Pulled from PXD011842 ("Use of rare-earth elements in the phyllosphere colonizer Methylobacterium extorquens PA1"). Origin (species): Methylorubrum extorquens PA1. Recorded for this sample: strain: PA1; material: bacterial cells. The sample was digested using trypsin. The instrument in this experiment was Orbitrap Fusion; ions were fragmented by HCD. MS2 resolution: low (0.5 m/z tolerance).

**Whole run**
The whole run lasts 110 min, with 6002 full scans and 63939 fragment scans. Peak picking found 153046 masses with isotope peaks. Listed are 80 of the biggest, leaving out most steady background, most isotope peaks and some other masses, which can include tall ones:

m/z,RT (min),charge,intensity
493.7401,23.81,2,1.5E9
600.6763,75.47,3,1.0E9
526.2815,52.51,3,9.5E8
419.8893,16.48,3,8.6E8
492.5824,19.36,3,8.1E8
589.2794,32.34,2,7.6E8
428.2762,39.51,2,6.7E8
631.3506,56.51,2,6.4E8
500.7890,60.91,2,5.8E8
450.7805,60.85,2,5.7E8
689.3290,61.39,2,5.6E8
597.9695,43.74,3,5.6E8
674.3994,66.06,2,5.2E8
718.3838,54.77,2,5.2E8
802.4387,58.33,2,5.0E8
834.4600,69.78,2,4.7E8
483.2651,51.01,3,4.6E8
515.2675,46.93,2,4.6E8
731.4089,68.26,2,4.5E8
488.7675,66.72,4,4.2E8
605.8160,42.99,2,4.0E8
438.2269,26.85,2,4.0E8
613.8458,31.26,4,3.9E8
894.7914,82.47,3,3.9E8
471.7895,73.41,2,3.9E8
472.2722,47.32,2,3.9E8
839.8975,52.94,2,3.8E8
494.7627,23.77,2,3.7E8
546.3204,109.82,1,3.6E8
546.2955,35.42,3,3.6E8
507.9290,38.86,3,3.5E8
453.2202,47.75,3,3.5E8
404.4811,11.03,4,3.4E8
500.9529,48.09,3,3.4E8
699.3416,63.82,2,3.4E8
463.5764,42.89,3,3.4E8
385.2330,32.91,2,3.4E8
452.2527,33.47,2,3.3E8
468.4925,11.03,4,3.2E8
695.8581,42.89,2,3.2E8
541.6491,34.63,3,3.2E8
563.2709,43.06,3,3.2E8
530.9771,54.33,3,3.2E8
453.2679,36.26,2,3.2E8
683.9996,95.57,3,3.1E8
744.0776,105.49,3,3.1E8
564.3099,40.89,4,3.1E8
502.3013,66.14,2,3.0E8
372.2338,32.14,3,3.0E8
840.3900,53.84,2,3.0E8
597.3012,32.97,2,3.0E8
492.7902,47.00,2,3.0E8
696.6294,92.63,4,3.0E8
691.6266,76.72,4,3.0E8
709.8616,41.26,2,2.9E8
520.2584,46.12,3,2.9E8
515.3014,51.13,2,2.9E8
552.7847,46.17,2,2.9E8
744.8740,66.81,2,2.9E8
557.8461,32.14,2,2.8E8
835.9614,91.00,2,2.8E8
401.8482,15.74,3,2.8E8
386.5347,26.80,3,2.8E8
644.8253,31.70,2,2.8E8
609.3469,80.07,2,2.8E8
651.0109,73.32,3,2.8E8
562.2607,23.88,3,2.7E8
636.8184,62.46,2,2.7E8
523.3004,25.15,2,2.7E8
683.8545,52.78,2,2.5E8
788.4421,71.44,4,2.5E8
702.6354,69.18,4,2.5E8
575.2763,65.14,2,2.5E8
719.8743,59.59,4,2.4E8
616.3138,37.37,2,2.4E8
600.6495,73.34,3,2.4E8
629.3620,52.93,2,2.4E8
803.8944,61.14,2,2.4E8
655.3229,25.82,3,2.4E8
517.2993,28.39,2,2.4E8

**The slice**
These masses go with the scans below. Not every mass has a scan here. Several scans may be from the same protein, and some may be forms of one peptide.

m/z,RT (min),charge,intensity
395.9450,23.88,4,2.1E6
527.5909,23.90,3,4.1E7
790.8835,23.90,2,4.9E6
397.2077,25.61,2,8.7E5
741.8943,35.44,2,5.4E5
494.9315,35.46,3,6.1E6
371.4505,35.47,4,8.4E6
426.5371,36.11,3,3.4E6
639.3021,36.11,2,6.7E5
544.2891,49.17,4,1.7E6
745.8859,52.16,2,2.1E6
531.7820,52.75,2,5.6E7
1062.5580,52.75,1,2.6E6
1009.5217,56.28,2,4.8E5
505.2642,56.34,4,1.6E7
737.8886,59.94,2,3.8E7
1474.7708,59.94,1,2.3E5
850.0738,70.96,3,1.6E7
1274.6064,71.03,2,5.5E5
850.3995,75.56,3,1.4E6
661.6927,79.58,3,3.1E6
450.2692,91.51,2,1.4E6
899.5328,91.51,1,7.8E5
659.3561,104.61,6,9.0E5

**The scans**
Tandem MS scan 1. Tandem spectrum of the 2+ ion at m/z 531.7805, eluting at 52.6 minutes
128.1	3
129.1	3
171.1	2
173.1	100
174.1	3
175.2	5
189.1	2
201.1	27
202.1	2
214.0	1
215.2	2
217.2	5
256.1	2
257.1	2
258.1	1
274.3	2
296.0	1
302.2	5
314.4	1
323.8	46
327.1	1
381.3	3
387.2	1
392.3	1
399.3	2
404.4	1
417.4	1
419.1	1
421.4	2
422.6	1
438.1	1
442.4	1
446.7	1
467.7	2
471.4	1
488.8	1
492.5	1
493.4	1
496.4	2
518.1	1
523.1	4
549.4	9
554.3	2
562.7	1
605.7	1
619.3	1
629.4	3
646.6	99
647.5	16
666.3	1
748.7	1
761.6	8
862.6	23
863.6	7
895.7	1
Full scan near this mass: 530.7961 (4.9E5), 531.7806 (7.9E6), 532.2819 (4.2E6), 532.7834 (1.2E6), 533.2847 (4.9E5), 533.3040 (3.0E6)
First choice: SITDPGAFVR (99%)
Source protein: dTDP-glucose 4,6-dehydratase (rffG, A0A2N9ARY7, Methylorubrum extorquens)
Fragment ions:
m/z 173.1: a(2)
m/z 175.2: y(1)
m/z 201.1: b(2)
m/z 302.2: b(3)
m/z 323.8: y(6)^2
m/z 381.3: y(7)^2
m/z 421.4: y(3)
m/z 523.1: p-H2O^2
m/z 549.4: y(5)
m/z 554.3: b(6)-NH3
m/z 629.4: y(6)-NH3
m/z 646.6: y(6)
m/z 647.5: y(6) M+1
m/z 862.6: y(8)
m/z 863.6: y(8) M+1

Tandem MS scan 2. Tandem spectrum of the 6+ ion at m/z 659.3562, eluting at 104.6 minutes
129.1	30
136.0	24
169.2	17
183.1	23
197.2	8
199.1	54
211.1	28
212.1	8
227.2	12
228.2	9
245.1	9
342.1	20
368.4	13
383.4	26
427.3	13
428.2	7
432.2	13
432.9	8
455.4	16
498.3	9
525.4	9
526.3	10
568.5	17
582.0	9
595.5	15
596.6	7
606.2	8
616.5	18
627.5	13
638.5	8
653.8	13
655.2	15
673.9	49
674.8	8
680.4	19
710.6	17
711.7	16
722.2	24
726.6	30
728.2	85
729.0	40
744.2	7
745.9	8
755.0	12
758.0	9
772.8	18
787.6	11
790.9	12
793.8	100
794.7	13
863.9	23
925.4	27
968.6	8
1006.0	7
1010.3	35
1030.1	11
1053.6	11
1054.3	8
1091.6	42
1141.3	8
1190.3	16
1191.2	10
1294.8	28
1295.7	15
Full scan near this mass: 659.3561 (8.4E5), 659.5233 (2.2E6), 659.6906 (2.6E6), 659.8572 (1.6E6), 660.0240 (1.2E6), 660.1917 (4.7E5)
First choice: LIPLMILAALEGKPLPVYGDGLNERDWIHVEDHAR (99%)
Source protein: dTDP-glucose 4,6-dehydratase (rffG, A0A2N9ARY7, Methylorubrum extorquens)
Fragment ions:
m/z 136.0: Y immonium
m/z 199.1: a(2)
m/z 227.2: b(2)
m/z 383.4: y(3)
m/z 498.3: y(4)
m/z 568.5: b(5)
m/z 582.0: y(9)^2
m/z 627.5: y(5)
m/z 673.9: y(17)^3
m/z 726.6: y(6)
m/z 728.2: y(18)^3
m/z 787.6: b(15)^2 or y(20)-H2O^3
m/z 793.8: y(20)^3
m/z 863.9: y(22)^3 or y(7)
m/z 968.6: y(25)^3
m/z 1006.0: y(26)^3
m/z 1010.3: y(17)^2
m/z 1053.6: b(20)^2 or y(28)^3
m/z 1091.6: y(18)^2
m/z 1141.3: y(19)^2
m/z 1294.8: y(22)^2

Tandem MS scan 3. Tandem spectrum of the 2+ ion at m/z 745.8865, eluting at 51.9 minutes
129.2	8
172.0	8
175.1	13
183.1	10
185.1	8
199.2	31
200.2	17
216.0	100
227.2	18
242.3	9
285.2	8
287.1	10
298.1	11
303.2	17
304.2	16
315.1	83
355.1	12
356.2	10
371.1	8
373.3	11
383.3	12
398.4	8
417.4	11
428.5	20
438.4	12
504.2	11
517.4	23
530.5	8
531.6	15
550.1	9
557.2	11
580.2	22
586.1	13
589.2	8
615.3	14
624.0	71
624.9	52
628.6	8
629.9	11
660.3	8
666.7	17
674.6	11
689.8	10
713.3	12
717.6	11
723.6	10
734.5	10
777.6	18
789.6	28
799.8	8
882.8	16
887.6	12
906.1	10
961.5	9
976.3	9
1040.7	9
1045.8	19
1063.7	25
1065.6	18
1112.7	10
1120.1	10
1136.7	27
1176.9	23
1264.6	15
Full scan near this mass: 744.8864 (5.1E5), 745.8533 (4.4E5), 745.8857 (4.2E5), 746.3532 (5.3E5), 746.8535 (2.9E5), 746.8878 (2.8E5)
First choice: TNVIGTQVM[Oxidation]LDGAR (99%)
Source protein: dTDP-glucose 4,6-dehydratase (rffG, A0A2N9ARY7, Methylorubrum extorquens)
Fragment ions:
m/z 175.1: y(1)
m/z 199.2: b(2)-NH3
m/z 216.0: b(2)
m/z 287.1: a(3)
m/z 303.2: y(3)
m/z 315.1: b(3)
m/z 428.5: b(4)
m/z 504.2: y(9)^2
m/z 531.6: y(5)
m/z 589.2: y(11)^2
m/z 777.6: y(7)
m/z 887.6: y(8)-H2O
m/z 1063.7: y(10)
m/z 1176.9: y(11)

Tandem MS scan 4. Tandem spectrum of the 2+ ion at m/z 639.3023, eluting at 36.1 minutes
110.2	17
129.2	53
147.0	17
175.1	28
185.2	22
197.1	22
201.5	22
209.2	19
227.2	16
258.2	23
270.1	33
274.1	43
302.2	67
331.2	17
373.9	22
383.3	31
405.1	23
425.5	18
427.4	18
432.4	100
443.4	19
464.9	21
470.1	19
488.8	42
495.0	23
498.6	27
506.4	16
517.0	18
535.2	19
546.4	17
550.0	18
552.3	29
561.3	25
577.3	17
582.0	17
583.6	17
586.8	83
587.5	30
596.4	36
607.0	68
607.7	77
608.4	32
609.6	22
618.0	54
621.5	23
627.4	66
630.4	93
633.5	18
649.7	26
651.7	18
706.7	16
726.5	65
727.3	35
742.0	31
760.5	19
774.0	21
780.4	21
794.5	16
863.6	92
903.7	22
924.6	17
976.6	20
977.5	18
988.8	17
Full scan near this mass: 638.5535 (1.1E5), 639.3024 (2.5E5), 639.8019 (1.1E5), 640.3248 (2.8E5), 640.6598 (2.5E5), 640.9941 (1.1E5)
Against scan 2, this peptide measures about 2673.50 Da lighter. Recurring here: scan 2's y(3), y(5), y(6) and y(9)^2.
First choice: DWIHVEDHAR (99%)
Source protein: dTDP-glucose 4,6-dehydratase (rffG, A0A2N9ARY7, Methylorubrum extorquens)
Fragment ions:
m/z 110.2: H immonium
m/z 175.1: y(1)
m/z 302.2: b(2)
m/z 383.3: y(3)
m/z 432.4: y(7)^2
m/z 488.8: y(8)^2
m/z 517.0: b(8)^2
m/z 552.3: b(4)
m/z 582.0: y(9)^2
m/z 627.4: y(5)
m/z 630.4: p-H2O^2
m/z 633.5: b(5)-H2O
m/z 726.5: y(6)
m/z 727.3: y(6) M+1
m/z 780.4: b(6)
m/z 863.6: y(7)
m/z 976.6: y(8)

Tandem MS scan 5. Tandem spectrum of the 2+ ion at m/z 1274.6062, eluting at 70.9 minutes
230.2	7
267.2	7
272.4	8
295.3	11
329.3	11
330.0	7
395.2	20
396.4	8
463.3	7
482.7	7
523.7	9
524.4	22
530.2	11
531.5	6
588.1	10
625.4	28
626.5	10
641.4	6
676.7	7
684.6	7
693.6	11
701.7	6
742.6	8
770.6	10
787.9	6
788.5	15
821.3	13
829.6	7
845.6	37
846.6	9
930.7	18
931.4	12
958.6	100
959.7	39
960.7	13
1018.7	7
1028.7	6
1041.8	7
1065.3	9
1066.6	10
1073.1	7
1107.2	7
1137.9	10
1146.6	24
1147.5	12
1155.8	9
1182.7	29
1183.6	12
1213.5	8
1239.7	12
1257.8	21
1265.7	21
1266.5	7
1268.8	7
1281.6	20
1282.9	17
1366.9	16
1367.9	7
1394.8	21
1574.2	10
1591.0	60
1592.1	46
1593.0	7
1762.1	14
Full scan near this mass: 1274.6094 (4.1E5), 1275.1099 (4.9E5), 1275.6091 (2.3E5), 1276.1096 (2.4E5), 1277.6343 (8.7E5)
First choice: AWHETYGLPVLVTNC[Carbamidomethyl]SNNYGPR (99%)
Source protein: dTDP-glucose 4,6-dehydratase (rffG, A0A2N9ARY7, Methylorubrum extorquens)
Fragment ions:
m/z 230.2: a(2)
m/z 272.4: y(2)
m/z 329.3: y(3)
m/z 395.2: b(3)
m/z 524.4: b(4)
m/z 625.4: b(5)
m/z 626.5: b(5) M+1
m/z 641.4: y(11)^2
m/z 770.6: b(6)-H2O
m/z 788.5: b(6)
m/z 845.6: b(7)
m/z 846.6: b(7) M+1
m/z 930.7: a(8)
m/z 958.6: b(8)
m/z 959.7: b(8) M+1
m/z 1182.7: y(10)
m/z 1183.6: y(10) M+1
m/z 1265.7: p-H2O^2
m/z 1281.6: y(11)
m/z 1366.9: b(12)
m/z 1367.9: b(12) M+1
m/z 1394.8: y(12)
m/z 1591.0: y(14)
m/z 1592.1: y(14) M+1

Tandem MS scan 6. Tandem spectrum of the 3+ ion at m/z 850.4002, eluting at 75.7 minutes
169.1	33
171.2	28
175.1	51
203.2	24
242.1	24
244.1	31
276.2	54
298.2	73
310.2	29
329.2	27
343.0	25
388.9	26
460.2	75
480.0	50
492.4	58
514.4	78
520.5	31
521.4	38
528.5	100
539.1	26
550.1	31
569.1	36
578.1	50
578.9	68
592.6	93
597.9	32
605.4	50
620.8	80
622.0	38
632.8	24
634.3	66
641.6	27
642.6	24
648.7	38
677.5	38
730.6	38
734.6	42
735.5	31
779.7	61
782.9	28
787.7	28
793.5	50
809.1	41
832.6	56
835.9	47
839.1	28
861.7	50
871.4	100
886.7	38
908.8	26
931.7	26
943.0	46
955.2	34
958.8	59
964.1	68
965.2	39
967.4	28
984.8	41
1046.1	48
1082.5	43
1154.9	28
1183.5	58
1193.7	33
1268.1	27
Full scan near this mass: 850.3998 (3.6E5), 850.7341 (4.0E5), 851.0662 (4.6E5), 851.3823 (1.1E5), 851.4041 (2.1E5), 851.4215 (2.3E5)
First choice: AWHETYGLPVLVTN[Deamidated]C[Carbamidomethyl]SNNYGPR (75%); else AWHETYGLPVLVTNC[Carbamidomethyl]SNN[Deamidated]YGPR (20%); else AWHETYGLPVLVTNC[Carbamidomethyl]SN[Deamidated]NYGPR (5%)
Source protein: dTDP-glucose 4,6-dehydratase (rffG, A0A2N9ARY7, Methylorubrum extorquens)
Fragment ions, taking the likeliest candidate:
m/z 175.1: y(1)
m/z 329.2: y(3)
m/z 480.0: b(8)^2
m/z 492.4: y(4)
m/z 528.5: b(9)^2
m/z 578.1: b(10)^2
m/z 632.8: y(11)-H2O^2
m/z 634.3: b(11)^2
m/z 734.6: b(13)^2
m/z 782.9: b(14)-H2O^2
m/z 787.7: y(14)-H2O^2
m/z 967.4: y(8)
m/z 1082.5: y(9)
m/z 1183.5: y(10)

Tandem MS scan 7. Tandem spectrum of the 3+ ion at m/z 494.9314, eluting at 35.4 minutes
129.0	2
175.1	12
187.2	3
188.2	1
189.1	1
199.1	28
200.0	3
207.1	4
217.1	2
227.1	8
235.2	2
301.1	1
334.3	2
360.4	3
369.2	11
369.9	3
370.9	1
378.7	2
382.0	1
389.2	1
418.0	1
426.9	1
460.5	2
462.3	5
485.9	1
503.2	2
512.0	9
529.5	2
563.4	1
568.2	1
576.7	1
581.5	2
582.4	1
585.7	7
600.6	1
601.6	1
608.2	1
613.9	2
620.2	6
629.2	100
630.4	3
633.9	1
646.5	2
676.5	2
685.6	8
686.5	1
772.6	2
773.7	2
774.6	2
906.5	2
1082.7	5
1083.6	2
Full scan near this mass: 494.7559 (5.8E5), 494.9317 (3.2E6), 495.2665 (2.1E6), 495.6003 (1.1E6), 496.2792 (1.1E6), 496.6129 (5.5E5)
First choice: LISFVADRPGHDR (99%)
Source protein: dTDP-glucose 4,6-dehydratase (rffG, A0A2N9ARY7, Methylorubrum extorquens)
Fragment ions:
m/z 175.1: y(1)
m/z 199.1: a(2)
m/z 227.1: b(2)
m/z 360.4: y(6)-H2O^2
m/z 369.2: y(6)^2
m/z 462.3: y(8)^2
m/z 512.0: y(9)^2
m/z 581.5: y(5)
m/z 585.7: y(10)^2
m/z 629.2: y(11)^2
m/z 676.5: y(12)-H2O^2
m/z 685.6: y(12)^2
m/z 906.5: y(8)-NH3

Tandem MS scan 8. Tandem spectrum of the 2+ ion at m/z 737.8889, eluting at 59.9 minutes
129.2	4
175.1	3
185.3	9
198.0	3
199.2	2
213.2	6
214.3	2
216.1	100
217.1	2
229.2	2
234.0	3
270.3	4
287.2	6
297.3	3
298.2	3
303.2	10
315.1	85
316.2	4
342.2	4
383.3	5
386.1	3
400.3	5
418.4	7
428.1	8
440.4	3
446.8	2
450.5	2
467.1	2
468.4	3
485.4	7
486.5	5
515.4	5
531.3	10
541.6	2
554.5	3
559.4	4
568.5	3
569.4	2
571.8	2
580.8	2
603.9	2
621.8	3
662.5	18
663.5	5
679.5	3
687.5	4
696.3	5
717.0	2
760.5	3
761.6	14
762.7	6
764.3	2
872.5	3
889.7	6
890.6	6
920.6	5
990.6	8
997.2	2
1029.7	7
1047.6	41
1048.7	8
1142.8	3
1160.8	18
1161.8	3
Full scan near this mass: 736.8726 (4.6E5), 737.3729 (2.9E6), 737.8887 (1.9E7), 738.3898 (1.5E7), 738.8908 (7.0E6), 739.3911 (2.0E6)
Compared with scan 3, the neutral mass is about 16.00 Da lighter. Shared peaks include scan 3's b(2), b(3), b(4), y(1), y(3) and y(5). Moved by the same mass: that scan's y(7) to 761.6, y(10) to 1047.6, y(11) to 1160.8.
First choice: TNVIGTQVMLDGAR (99%)
Source protein: dTDP-glucose 4,6-dehydratase (rffG, A0A2N9ARY7, Methylorubrum extorquens)
Fragment ions:
m/z 175.1: y(1)
m/z 216.1: b(2)
m/z 229.2: y(2)-NH3
m/z 287.2: a(3)
m/z 297.3: b(3)-H2O
m/z 298.2: b(3)-NH3
m/z 303.2: y(3)
m/z 315.1: b(3)
m/z 418.4: y(4)
m/z 428.1: b(4)
m/z 468.4: b(5)-NH3
m/z 485.4: b(5)
m/z 531.3: y(5)
m/z 568.5: b(6)-H2O
m/z 662.5: y(6)
m/z 663.5: y(6) M+1
m/z 687.5: y(13)^2
m/z 761.6: y(7)
m/z 762.7: y(7) M+1
m/z 872.5: y(8)-NH3
m/z 990.6: y(9)
m/z 1047.6: y(10)
m/z 1048.7: y(10) M+1
m/z 1142.8: y(11)-H2O
m/z 1160.8: y(11)
m/z 1161.8: y(11) M+1

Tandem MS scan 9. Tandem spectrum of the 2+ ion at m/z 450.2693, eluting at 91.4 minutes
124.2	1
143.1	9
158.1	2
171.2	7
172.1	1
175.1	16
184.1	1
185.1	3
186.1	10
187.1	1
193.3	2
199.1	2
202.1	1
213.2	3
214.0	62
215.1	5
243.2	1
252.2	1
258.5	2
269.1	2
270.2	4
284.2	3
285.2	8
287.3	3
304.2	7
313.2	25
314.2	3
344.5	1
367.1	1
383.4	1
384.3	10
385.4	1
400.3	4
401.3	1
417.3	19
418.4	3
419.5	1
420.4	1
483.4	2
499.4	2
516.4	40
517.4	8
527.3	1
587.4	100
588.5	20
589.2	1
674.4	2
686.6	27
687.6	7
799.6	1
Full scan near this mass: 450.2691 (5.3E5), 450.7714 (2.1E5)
First choice: [Carbamyl]-GLVAVLER (85%); else anything else (15%)
Source protein: dTDP-glucose 4,6-dehydratase (rffG, A0A2N9ARY7, Methylorubrum extorquens)
Fragment ions:
m/z 158.1: y(1)-NH3
m/z 175.1: y(1)
m/z 186.1: a(2)
m/z 214.0: b(2)
m/z 285.2: a(3)
m/z 287.3: y(2)-NH3
m/z 304.2: y(2)
m/z 313.2: b(3)
m/z 384.3: b(4)
m/z 385.4: b(4) M+1
m/z 417.3: y(3)
m/z 418.4: y(3) M+1
m/z 483.4: b(5)
m/z 499.4: y(4)-NH3
m/z 516.4: y(4)
m/z 517.4: y(4) M+1
m/z 587.4: y(5)
m/z 588.5: y(5) M+1
m/z 686.6: y(6)
m/z 687.6: y(6) M+1

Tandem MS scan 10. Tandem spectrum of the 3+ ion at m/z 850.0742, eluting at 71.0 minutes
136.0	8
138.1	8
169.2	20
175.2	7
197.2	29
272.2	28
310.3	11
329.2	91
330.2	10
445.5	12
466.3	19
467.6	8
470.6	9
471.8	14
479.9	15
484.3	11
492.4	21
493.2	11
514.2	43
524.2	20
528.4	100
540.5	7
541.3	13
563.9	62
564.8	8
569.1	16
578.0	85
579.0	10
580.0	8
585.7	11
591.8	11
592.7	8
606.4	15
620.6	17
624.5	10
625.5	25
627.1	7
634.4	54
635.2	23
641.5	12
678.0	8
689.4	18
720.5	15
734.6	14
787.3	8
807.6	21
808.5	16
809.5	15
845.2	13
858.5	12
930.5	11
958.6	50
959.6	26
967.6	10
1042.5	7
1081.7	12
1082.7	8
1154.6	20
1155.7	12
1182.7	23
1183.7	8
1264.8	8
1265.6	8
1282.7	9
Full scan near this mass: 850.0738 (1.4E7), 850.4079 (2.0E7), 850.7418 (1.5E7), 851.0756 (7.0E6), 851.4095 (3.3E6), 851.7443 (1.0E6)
The same neutral mass as scan 5, in a different charge state and at about the same time. Recurring here: that scan's b(8), y(2), y(3), y(10) and y(11)^2.
First choice: AWHETYGLPVLVTNC[Carbamidomethyl]SNNYGPR (99%)
Source protein: dTDP-glucose 4,6-dehydratase (rffG, A0A2N9ARY7, Methylorubrum extorquens)
Fragment ions:
m/z 175.2: y(1)
m/z 272.2: y(2)
m/z 329.2: y(3)
m/z 479.9: b(8)^2
m/z 492.4: y(4)
m/z 528.4: b(9)^2
m/z 578.0: b(10)^2
m/z 606.4: y(5)
m/z 625.5: b(5) or b(11)-H2O^2
m/z 634.4: b(11)^2
m/z 641.5: y(11)^2
m/z 720.5: y(6)
m/z 734.6: b(13)^2
m/z 807.6: y(7)
m/z 958.6: b(8)
m/z 959.6: b(8) M+1
m/z 967.6: y(8)
m/z 1081.7: y(9)
m/z 1082.7: y(9) M+1
m/z 1154.6: b(10)
m/z 1155.7: b(10) M+1
m/z 1182.7: y(10)
m/z 1183.7: y(10) M+1
m/z 1264.8: y(11)-NH3
m/z 1265.6: y(11)-NH3 M+1

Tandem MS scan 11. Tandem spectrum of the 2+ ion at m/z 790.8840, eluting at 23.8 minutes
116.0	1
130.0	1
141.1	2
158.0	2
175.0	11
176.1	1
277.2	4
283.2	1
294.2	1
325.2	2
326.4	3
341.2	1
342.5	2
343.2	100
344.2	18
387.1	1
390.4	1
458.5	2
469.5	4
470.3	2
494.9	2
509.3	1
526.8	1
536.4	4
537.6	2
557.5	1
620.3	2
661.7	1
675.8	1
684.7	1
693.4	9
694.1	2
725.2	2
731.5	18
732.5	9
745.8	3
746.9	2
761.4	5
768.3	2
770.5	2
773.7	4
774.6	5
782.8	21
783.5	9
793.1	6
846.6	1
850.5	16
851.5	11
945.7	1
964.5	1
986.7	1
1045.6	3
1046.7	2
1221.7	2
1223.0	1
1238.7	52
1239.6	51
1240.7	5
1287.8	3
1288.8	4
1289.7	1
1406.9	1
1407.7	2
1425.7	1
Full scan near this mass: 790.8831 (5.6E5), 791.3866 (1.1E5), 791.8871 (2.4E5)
First choice: HRLEQADIC[Carbamidomethyl]DPAR (99%)
Source protein: dTDP-glucose 4,6-dehydratase (rffG, A0A2N9ARY7, Methylorubrum extorquens)
Fragment ions:
m/z 175.0: y(1)
m/z 277.2: b(2)-NH3
m/z 326.4: y(3)-NH3
m/z 343.2: y(3)
m/z 536.4: b(4)
m/z 731.5: y(6)
m/z 732.5: y(6) M+1
m/z 850.5: b(7)
m/z 851.5: b(7) M+1
m/z 1045.6: y(9)
m/z 1046.7: y(9) M+1
m/z 1221.7: b(10)-NH3
m/z 1238.7: b(10)
m/z 1239.6: b(10) M+1
m/z 1287.8: y(11)

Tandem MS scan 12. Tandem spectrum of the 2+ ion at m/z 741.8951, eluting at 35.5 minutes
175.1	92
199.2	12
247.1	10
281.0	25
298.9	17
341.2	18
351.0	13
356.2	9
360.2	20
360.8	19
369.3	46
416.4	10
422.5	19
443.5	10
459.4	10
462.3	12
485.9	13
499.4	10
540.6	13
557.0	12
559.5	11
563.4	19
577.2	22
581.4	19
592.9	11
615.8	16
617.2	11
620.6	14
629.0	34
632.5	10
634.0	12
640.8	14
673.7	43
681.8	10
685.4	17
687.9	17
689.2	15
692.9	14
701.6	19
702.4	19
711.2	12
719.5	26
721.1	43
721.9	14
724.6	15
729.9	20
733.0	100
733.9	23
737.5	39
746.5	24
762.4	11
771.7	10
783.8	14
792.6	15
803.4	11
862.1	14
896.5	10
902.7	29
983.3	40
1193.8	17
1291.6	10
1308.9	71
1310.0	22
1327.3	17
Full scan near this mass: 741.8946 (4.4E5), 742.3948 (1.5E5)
Same neutral mass as scan 7, at another charge and at about the same time. The peaks in common include scan 7's y(1), y(5), y(6)^2 and y(11)^2.
First choice: LISFVADRPGHDR (99%)
Source protein: dTDP-glucose 4,6-dehydratase (rffG, A0A2N9ARY7, Methylorubrum extorquens)
Fragment ions:
m/z 175.1: y(1)
m/z 199.2: a(2)
m/z 369.3: y(6)^2
m/z 443.5: b(4)-H2O
m/z 563.4: y(5)-H2O
m/z 581.4: y(5)
m/z 629.0: y(11)^2
m/z 719.5: y(6)-H2O
m/z 733.0: p-H2O^2
m/z 737.5: y(6)
m/z 746.5: b(7)
m/z 902.7: b(8)
m/z 1193.8: b(11)
m/z 1308.9: b(12)
m/z 1310.0: b(12) M+1

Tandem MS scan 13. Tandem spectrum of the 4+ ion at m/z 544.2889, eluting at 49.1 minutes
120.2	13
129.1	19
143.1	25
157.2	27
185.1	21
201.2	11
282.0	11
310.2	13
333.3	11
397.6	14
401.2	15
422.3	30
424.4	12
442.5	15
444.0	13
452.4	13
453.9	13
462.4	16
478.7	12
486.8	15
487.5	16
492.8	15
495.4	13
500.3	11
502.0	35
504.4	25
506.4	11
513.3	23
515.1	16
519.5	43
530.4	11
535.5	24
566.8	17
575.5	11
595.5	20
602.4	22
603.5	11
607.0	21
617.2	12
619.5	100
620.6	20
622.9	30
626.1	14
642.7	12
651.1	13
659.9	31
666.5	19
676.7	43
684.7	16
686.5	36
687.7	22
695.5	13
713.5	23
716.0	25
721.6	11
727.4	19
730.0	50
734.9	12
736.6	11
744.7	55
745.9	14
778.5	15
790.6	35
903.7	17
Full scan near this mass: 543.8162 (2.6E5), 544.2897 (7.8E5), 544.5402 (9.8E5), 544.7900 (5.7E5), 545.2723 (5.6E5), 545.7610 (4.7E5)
First choice: RYAIDPSKAEAEVGWRPTK (99%)
Source protein: dTDP-glucose 4,6-dehydratase (rffG, A0A2N9ARY7, Methylorubrum extorquens)
Fragment ions:
m/z 502.0: b(9)^2
m/z 504.4: b(4)
m/z 519.5: y(14)^3
m/z 566.8: b(10)^2
m/z 619.5: b(5)
m/z 620.6: b(5) M+1
m/z 666.5: b(12)^2
m/z 686.5: y(12)^2
m/z 716.0: b(13)^2
m/z 730.0: y(13)^2
m/z 744.7: y(6) or b(14)^2
m/z 778.5: y(14)^2

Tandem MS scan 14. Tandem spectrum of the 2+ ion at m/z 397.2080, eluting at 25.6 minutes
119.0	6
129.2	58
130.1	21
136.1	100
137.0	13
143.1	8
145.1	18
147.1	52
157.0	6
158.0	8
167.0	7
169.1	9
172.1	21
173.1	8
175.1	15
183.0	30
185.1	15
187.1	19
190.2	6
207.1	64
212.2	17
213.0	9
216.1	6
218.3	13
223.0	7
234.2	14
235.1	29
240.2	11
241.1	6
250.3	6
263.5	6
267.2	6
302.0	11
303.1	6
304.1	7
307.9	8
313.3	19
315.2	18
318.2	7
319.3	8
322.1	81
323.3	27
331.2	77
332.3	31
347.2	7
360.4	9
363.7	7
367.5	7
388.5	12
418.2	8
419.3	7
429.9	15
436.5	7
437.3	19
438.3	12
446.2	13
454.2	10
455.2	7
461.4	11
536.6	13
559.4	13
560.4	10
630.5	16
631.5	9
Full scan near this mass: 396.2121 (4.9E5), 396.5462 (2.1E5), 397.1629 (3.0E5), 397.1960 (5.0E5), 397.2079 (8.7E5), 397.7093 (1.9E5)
First choice: YAIDPSK (99%)
Source protein: dTDP-glucose 4,6-dehydratase (rffG, A0A2N9ARY7, Methylorubrum extorquens)
Fragment ions:
m/z 129.2: y(1)-H2O
m/z 147.1: y(1)
m/z 207.1: a(2)
m/z 216.1: y(2)-H2O
m/z 234.2: y(2)
m/z 235.1: b(2)
m/z 313.3: y(3)-H2O
m/z 331.2: y(3)
m/z 388.5: p-H2O^2
m/z 446.2: y(4)
m/z 559.4: y(5)
m/z 630.5: y(6)

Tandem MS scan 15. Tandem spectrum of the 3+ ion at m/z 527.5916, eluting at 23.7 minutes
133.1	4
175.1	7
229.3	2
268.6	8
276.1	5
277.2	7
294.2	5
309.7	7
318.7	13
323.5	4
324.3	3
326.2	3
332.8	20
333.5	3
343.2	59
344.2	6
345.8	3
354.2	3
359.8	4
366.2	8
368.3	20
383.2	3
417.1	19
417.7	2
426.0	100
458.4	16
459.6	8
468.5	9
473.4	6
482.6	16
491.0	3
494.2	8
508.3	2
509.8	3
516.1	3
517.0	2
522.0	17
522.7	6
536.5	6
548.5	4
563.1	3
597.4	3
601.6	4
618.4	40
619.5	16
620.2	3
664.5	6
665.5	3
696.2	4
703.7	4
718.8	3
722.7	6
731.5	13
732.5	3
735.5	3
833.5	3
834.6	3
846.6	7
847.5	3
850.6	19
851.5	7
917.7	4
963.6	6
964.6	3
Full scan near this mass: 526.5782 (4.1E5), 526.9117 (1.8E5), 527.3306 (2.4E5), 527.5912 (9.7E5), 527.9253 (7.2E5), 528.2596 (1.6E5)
Same neutral mass as scan 11, at another charge and at about the same time. The peaks in common include that scan's b(4), b(7), y(3) and y(6).
First choice: HRLEQADIC[Carbamidomethyl]DPAR (99%)
Source protein: dTDP-glucose 4,6-dehydratase (rffG, A0A2N9ARY7, Methylorubrum extorquens)
Fragment ions:
m/z 229.3: y(2)-NH3
m/z 294.2: b(2)
m/z 332.8: b(5)^2
m/z 343.2: y(3)
m/z 366.2: y(6)^2
m/z 368.3: b(6)^2
m/z 417.1: b(7)-H2O^2
m/z 426.0: b(7)^2
m/z 458.4: y(4)
m/z 482.6: b(8)^2
m/z 522.0: p-H2O^3
m/z 536.5: b(4)
m/z 618.4: y(5)
m/z 619.5: y(5) M+1
m/z 664.5: b(5)
m/z 665.5: b(5) M+1
m/z 731.5: y(6)
m/z 732.5: y(6) M+1
m/z 735.5: b(6)
m/z 846.6: y(7)
m/z 847.5: y(7) M+1
m/z 850.6: b(7)
m/z 851.5: b(7) M+1
m/z 917.7: y(8)
m/z 963.6: b(8)
m/z 964.6: b(8) M+1

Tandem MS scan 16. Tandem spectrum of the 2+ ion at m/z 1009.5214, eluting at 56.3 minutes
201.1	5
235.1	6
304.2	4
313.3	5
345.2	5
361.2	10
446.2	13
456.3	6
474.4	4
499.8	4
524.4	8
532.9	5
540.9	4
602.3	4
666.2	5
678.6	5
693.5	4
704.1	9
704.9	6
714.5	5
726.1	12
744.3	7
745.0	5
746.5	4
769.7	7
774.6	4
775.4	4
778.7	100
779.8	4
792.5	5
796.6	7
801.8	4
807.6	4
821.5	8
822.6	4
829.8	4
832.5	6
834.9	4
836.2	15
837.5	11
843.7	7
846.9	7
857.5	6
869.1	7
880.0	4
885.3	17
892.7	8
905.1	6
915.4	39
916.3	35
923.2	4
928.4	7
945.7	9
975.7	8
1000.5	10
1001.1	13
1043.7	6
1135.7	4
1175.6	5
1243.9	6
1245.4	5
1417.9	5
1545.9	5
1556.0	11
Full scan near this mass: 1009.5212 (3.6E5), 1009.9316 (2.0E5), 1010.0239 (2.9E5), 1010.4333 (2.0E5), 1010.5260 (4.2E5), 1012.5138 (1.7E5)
First choice: YAIDPSKAEAEVGWRPTK (99%)
Source protein: dTDP-glucose 4,6-dehydratase (rffG, A0A2N9ARY7, Methylorubrum extorquens)
Fragment ions:
m/z 235.1: b(2)
m/z 778.7: y(14)^2
m/z 836.2: y(15)^2
m/z 837.5: b(15)^2
m/z 843.7: y(7)
m/z 892.7: y(16)^2
m/z 975.7: b(9)
m/z 1000.5: p-H2O^2
m/z 1043.7: y(9)
m/z 1175.6: b(11)
m/z 1243.9: y(11)
m/z 1556.0: y(14)

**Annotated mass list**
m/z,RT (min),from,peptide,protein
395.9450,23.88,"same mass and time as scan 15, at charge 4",HRLEQADIC[Carbamidomethyl]DPAR,rffG
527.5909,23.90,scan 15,HRLEQADIC[Carbamidomethyl]DPAR,rffG
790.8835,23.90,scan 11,HRLEQADIC[Carbamidomethyl]DPAR,rffG
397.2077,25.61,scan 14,YAIDPSK,rffG
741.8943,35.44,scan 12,LISFVADRPGHDR,rffG
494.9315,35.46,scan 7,LISFVADRPGHDR,rffG
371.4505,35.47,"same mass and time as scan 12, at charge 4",LISFVADRPGHDR,rffG
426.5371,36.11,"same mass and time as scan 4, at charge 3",DWIHVEDHAR,rffG
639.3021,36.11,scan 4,DWIHVEDHAR,rffG
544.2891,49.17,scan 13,RYAIDPSKAEAEVGWRPTK,rffG
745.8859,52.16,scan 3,TNVIGTQVM[Oxidation]LDGAR,rffG
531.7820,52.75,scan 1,SITDPGAFVR,rffG
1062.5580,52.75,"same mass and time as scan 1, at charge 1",SITDPGAFVR,rffG
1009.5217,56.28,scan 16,YAIDPSKAEAEVGWRPTK,rffG
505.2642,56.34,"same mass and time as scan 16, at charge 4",YAIDPSKAEAEVGWRPTK,rffG
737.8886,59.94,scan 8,TNVIGTQVMLDGAR,rffG
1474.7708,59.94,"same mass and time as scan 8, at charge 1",TNVIGTQVMLDGAR,rffG
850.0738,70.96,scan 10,AWHETYGLPVLVTNC[Carbamidomethyl]SNNYGPR,rffG
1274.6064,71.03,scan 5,AWHETYGLPVLVTNC[Carbamidomethyl]SNNYGPR,rffG
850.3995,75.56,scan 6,AWHETYGLPVLVTN[Deamidated]C[Carbamidomethyl]SNNYGPR (site uncertain),rffG
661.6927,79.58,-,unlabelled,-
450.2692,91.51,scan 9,[Carbamyl]-GLVAVLER,rffG
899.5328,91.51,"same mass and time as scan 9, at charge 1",[Carbamyl]-GLVAVLER,rffG
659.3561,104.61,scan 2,LIPLMILAALEGKPLPVYGDGLNERDWIHVEDHAR,rffG

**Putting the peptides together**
- Scans 1, 2, 3, 4, 5, 6, 7, 8, 9, 10, 11, 12, 13, 14, 15 and 16: 11 peptides of dTDP-glucose 4,6-dehydratase (rffG, A0A2N9ARY7, Methylorubrum extorquens). These scans cover residues 52-64, 89-112, 171-192, 198-240 and 281-312 of its 352 residues.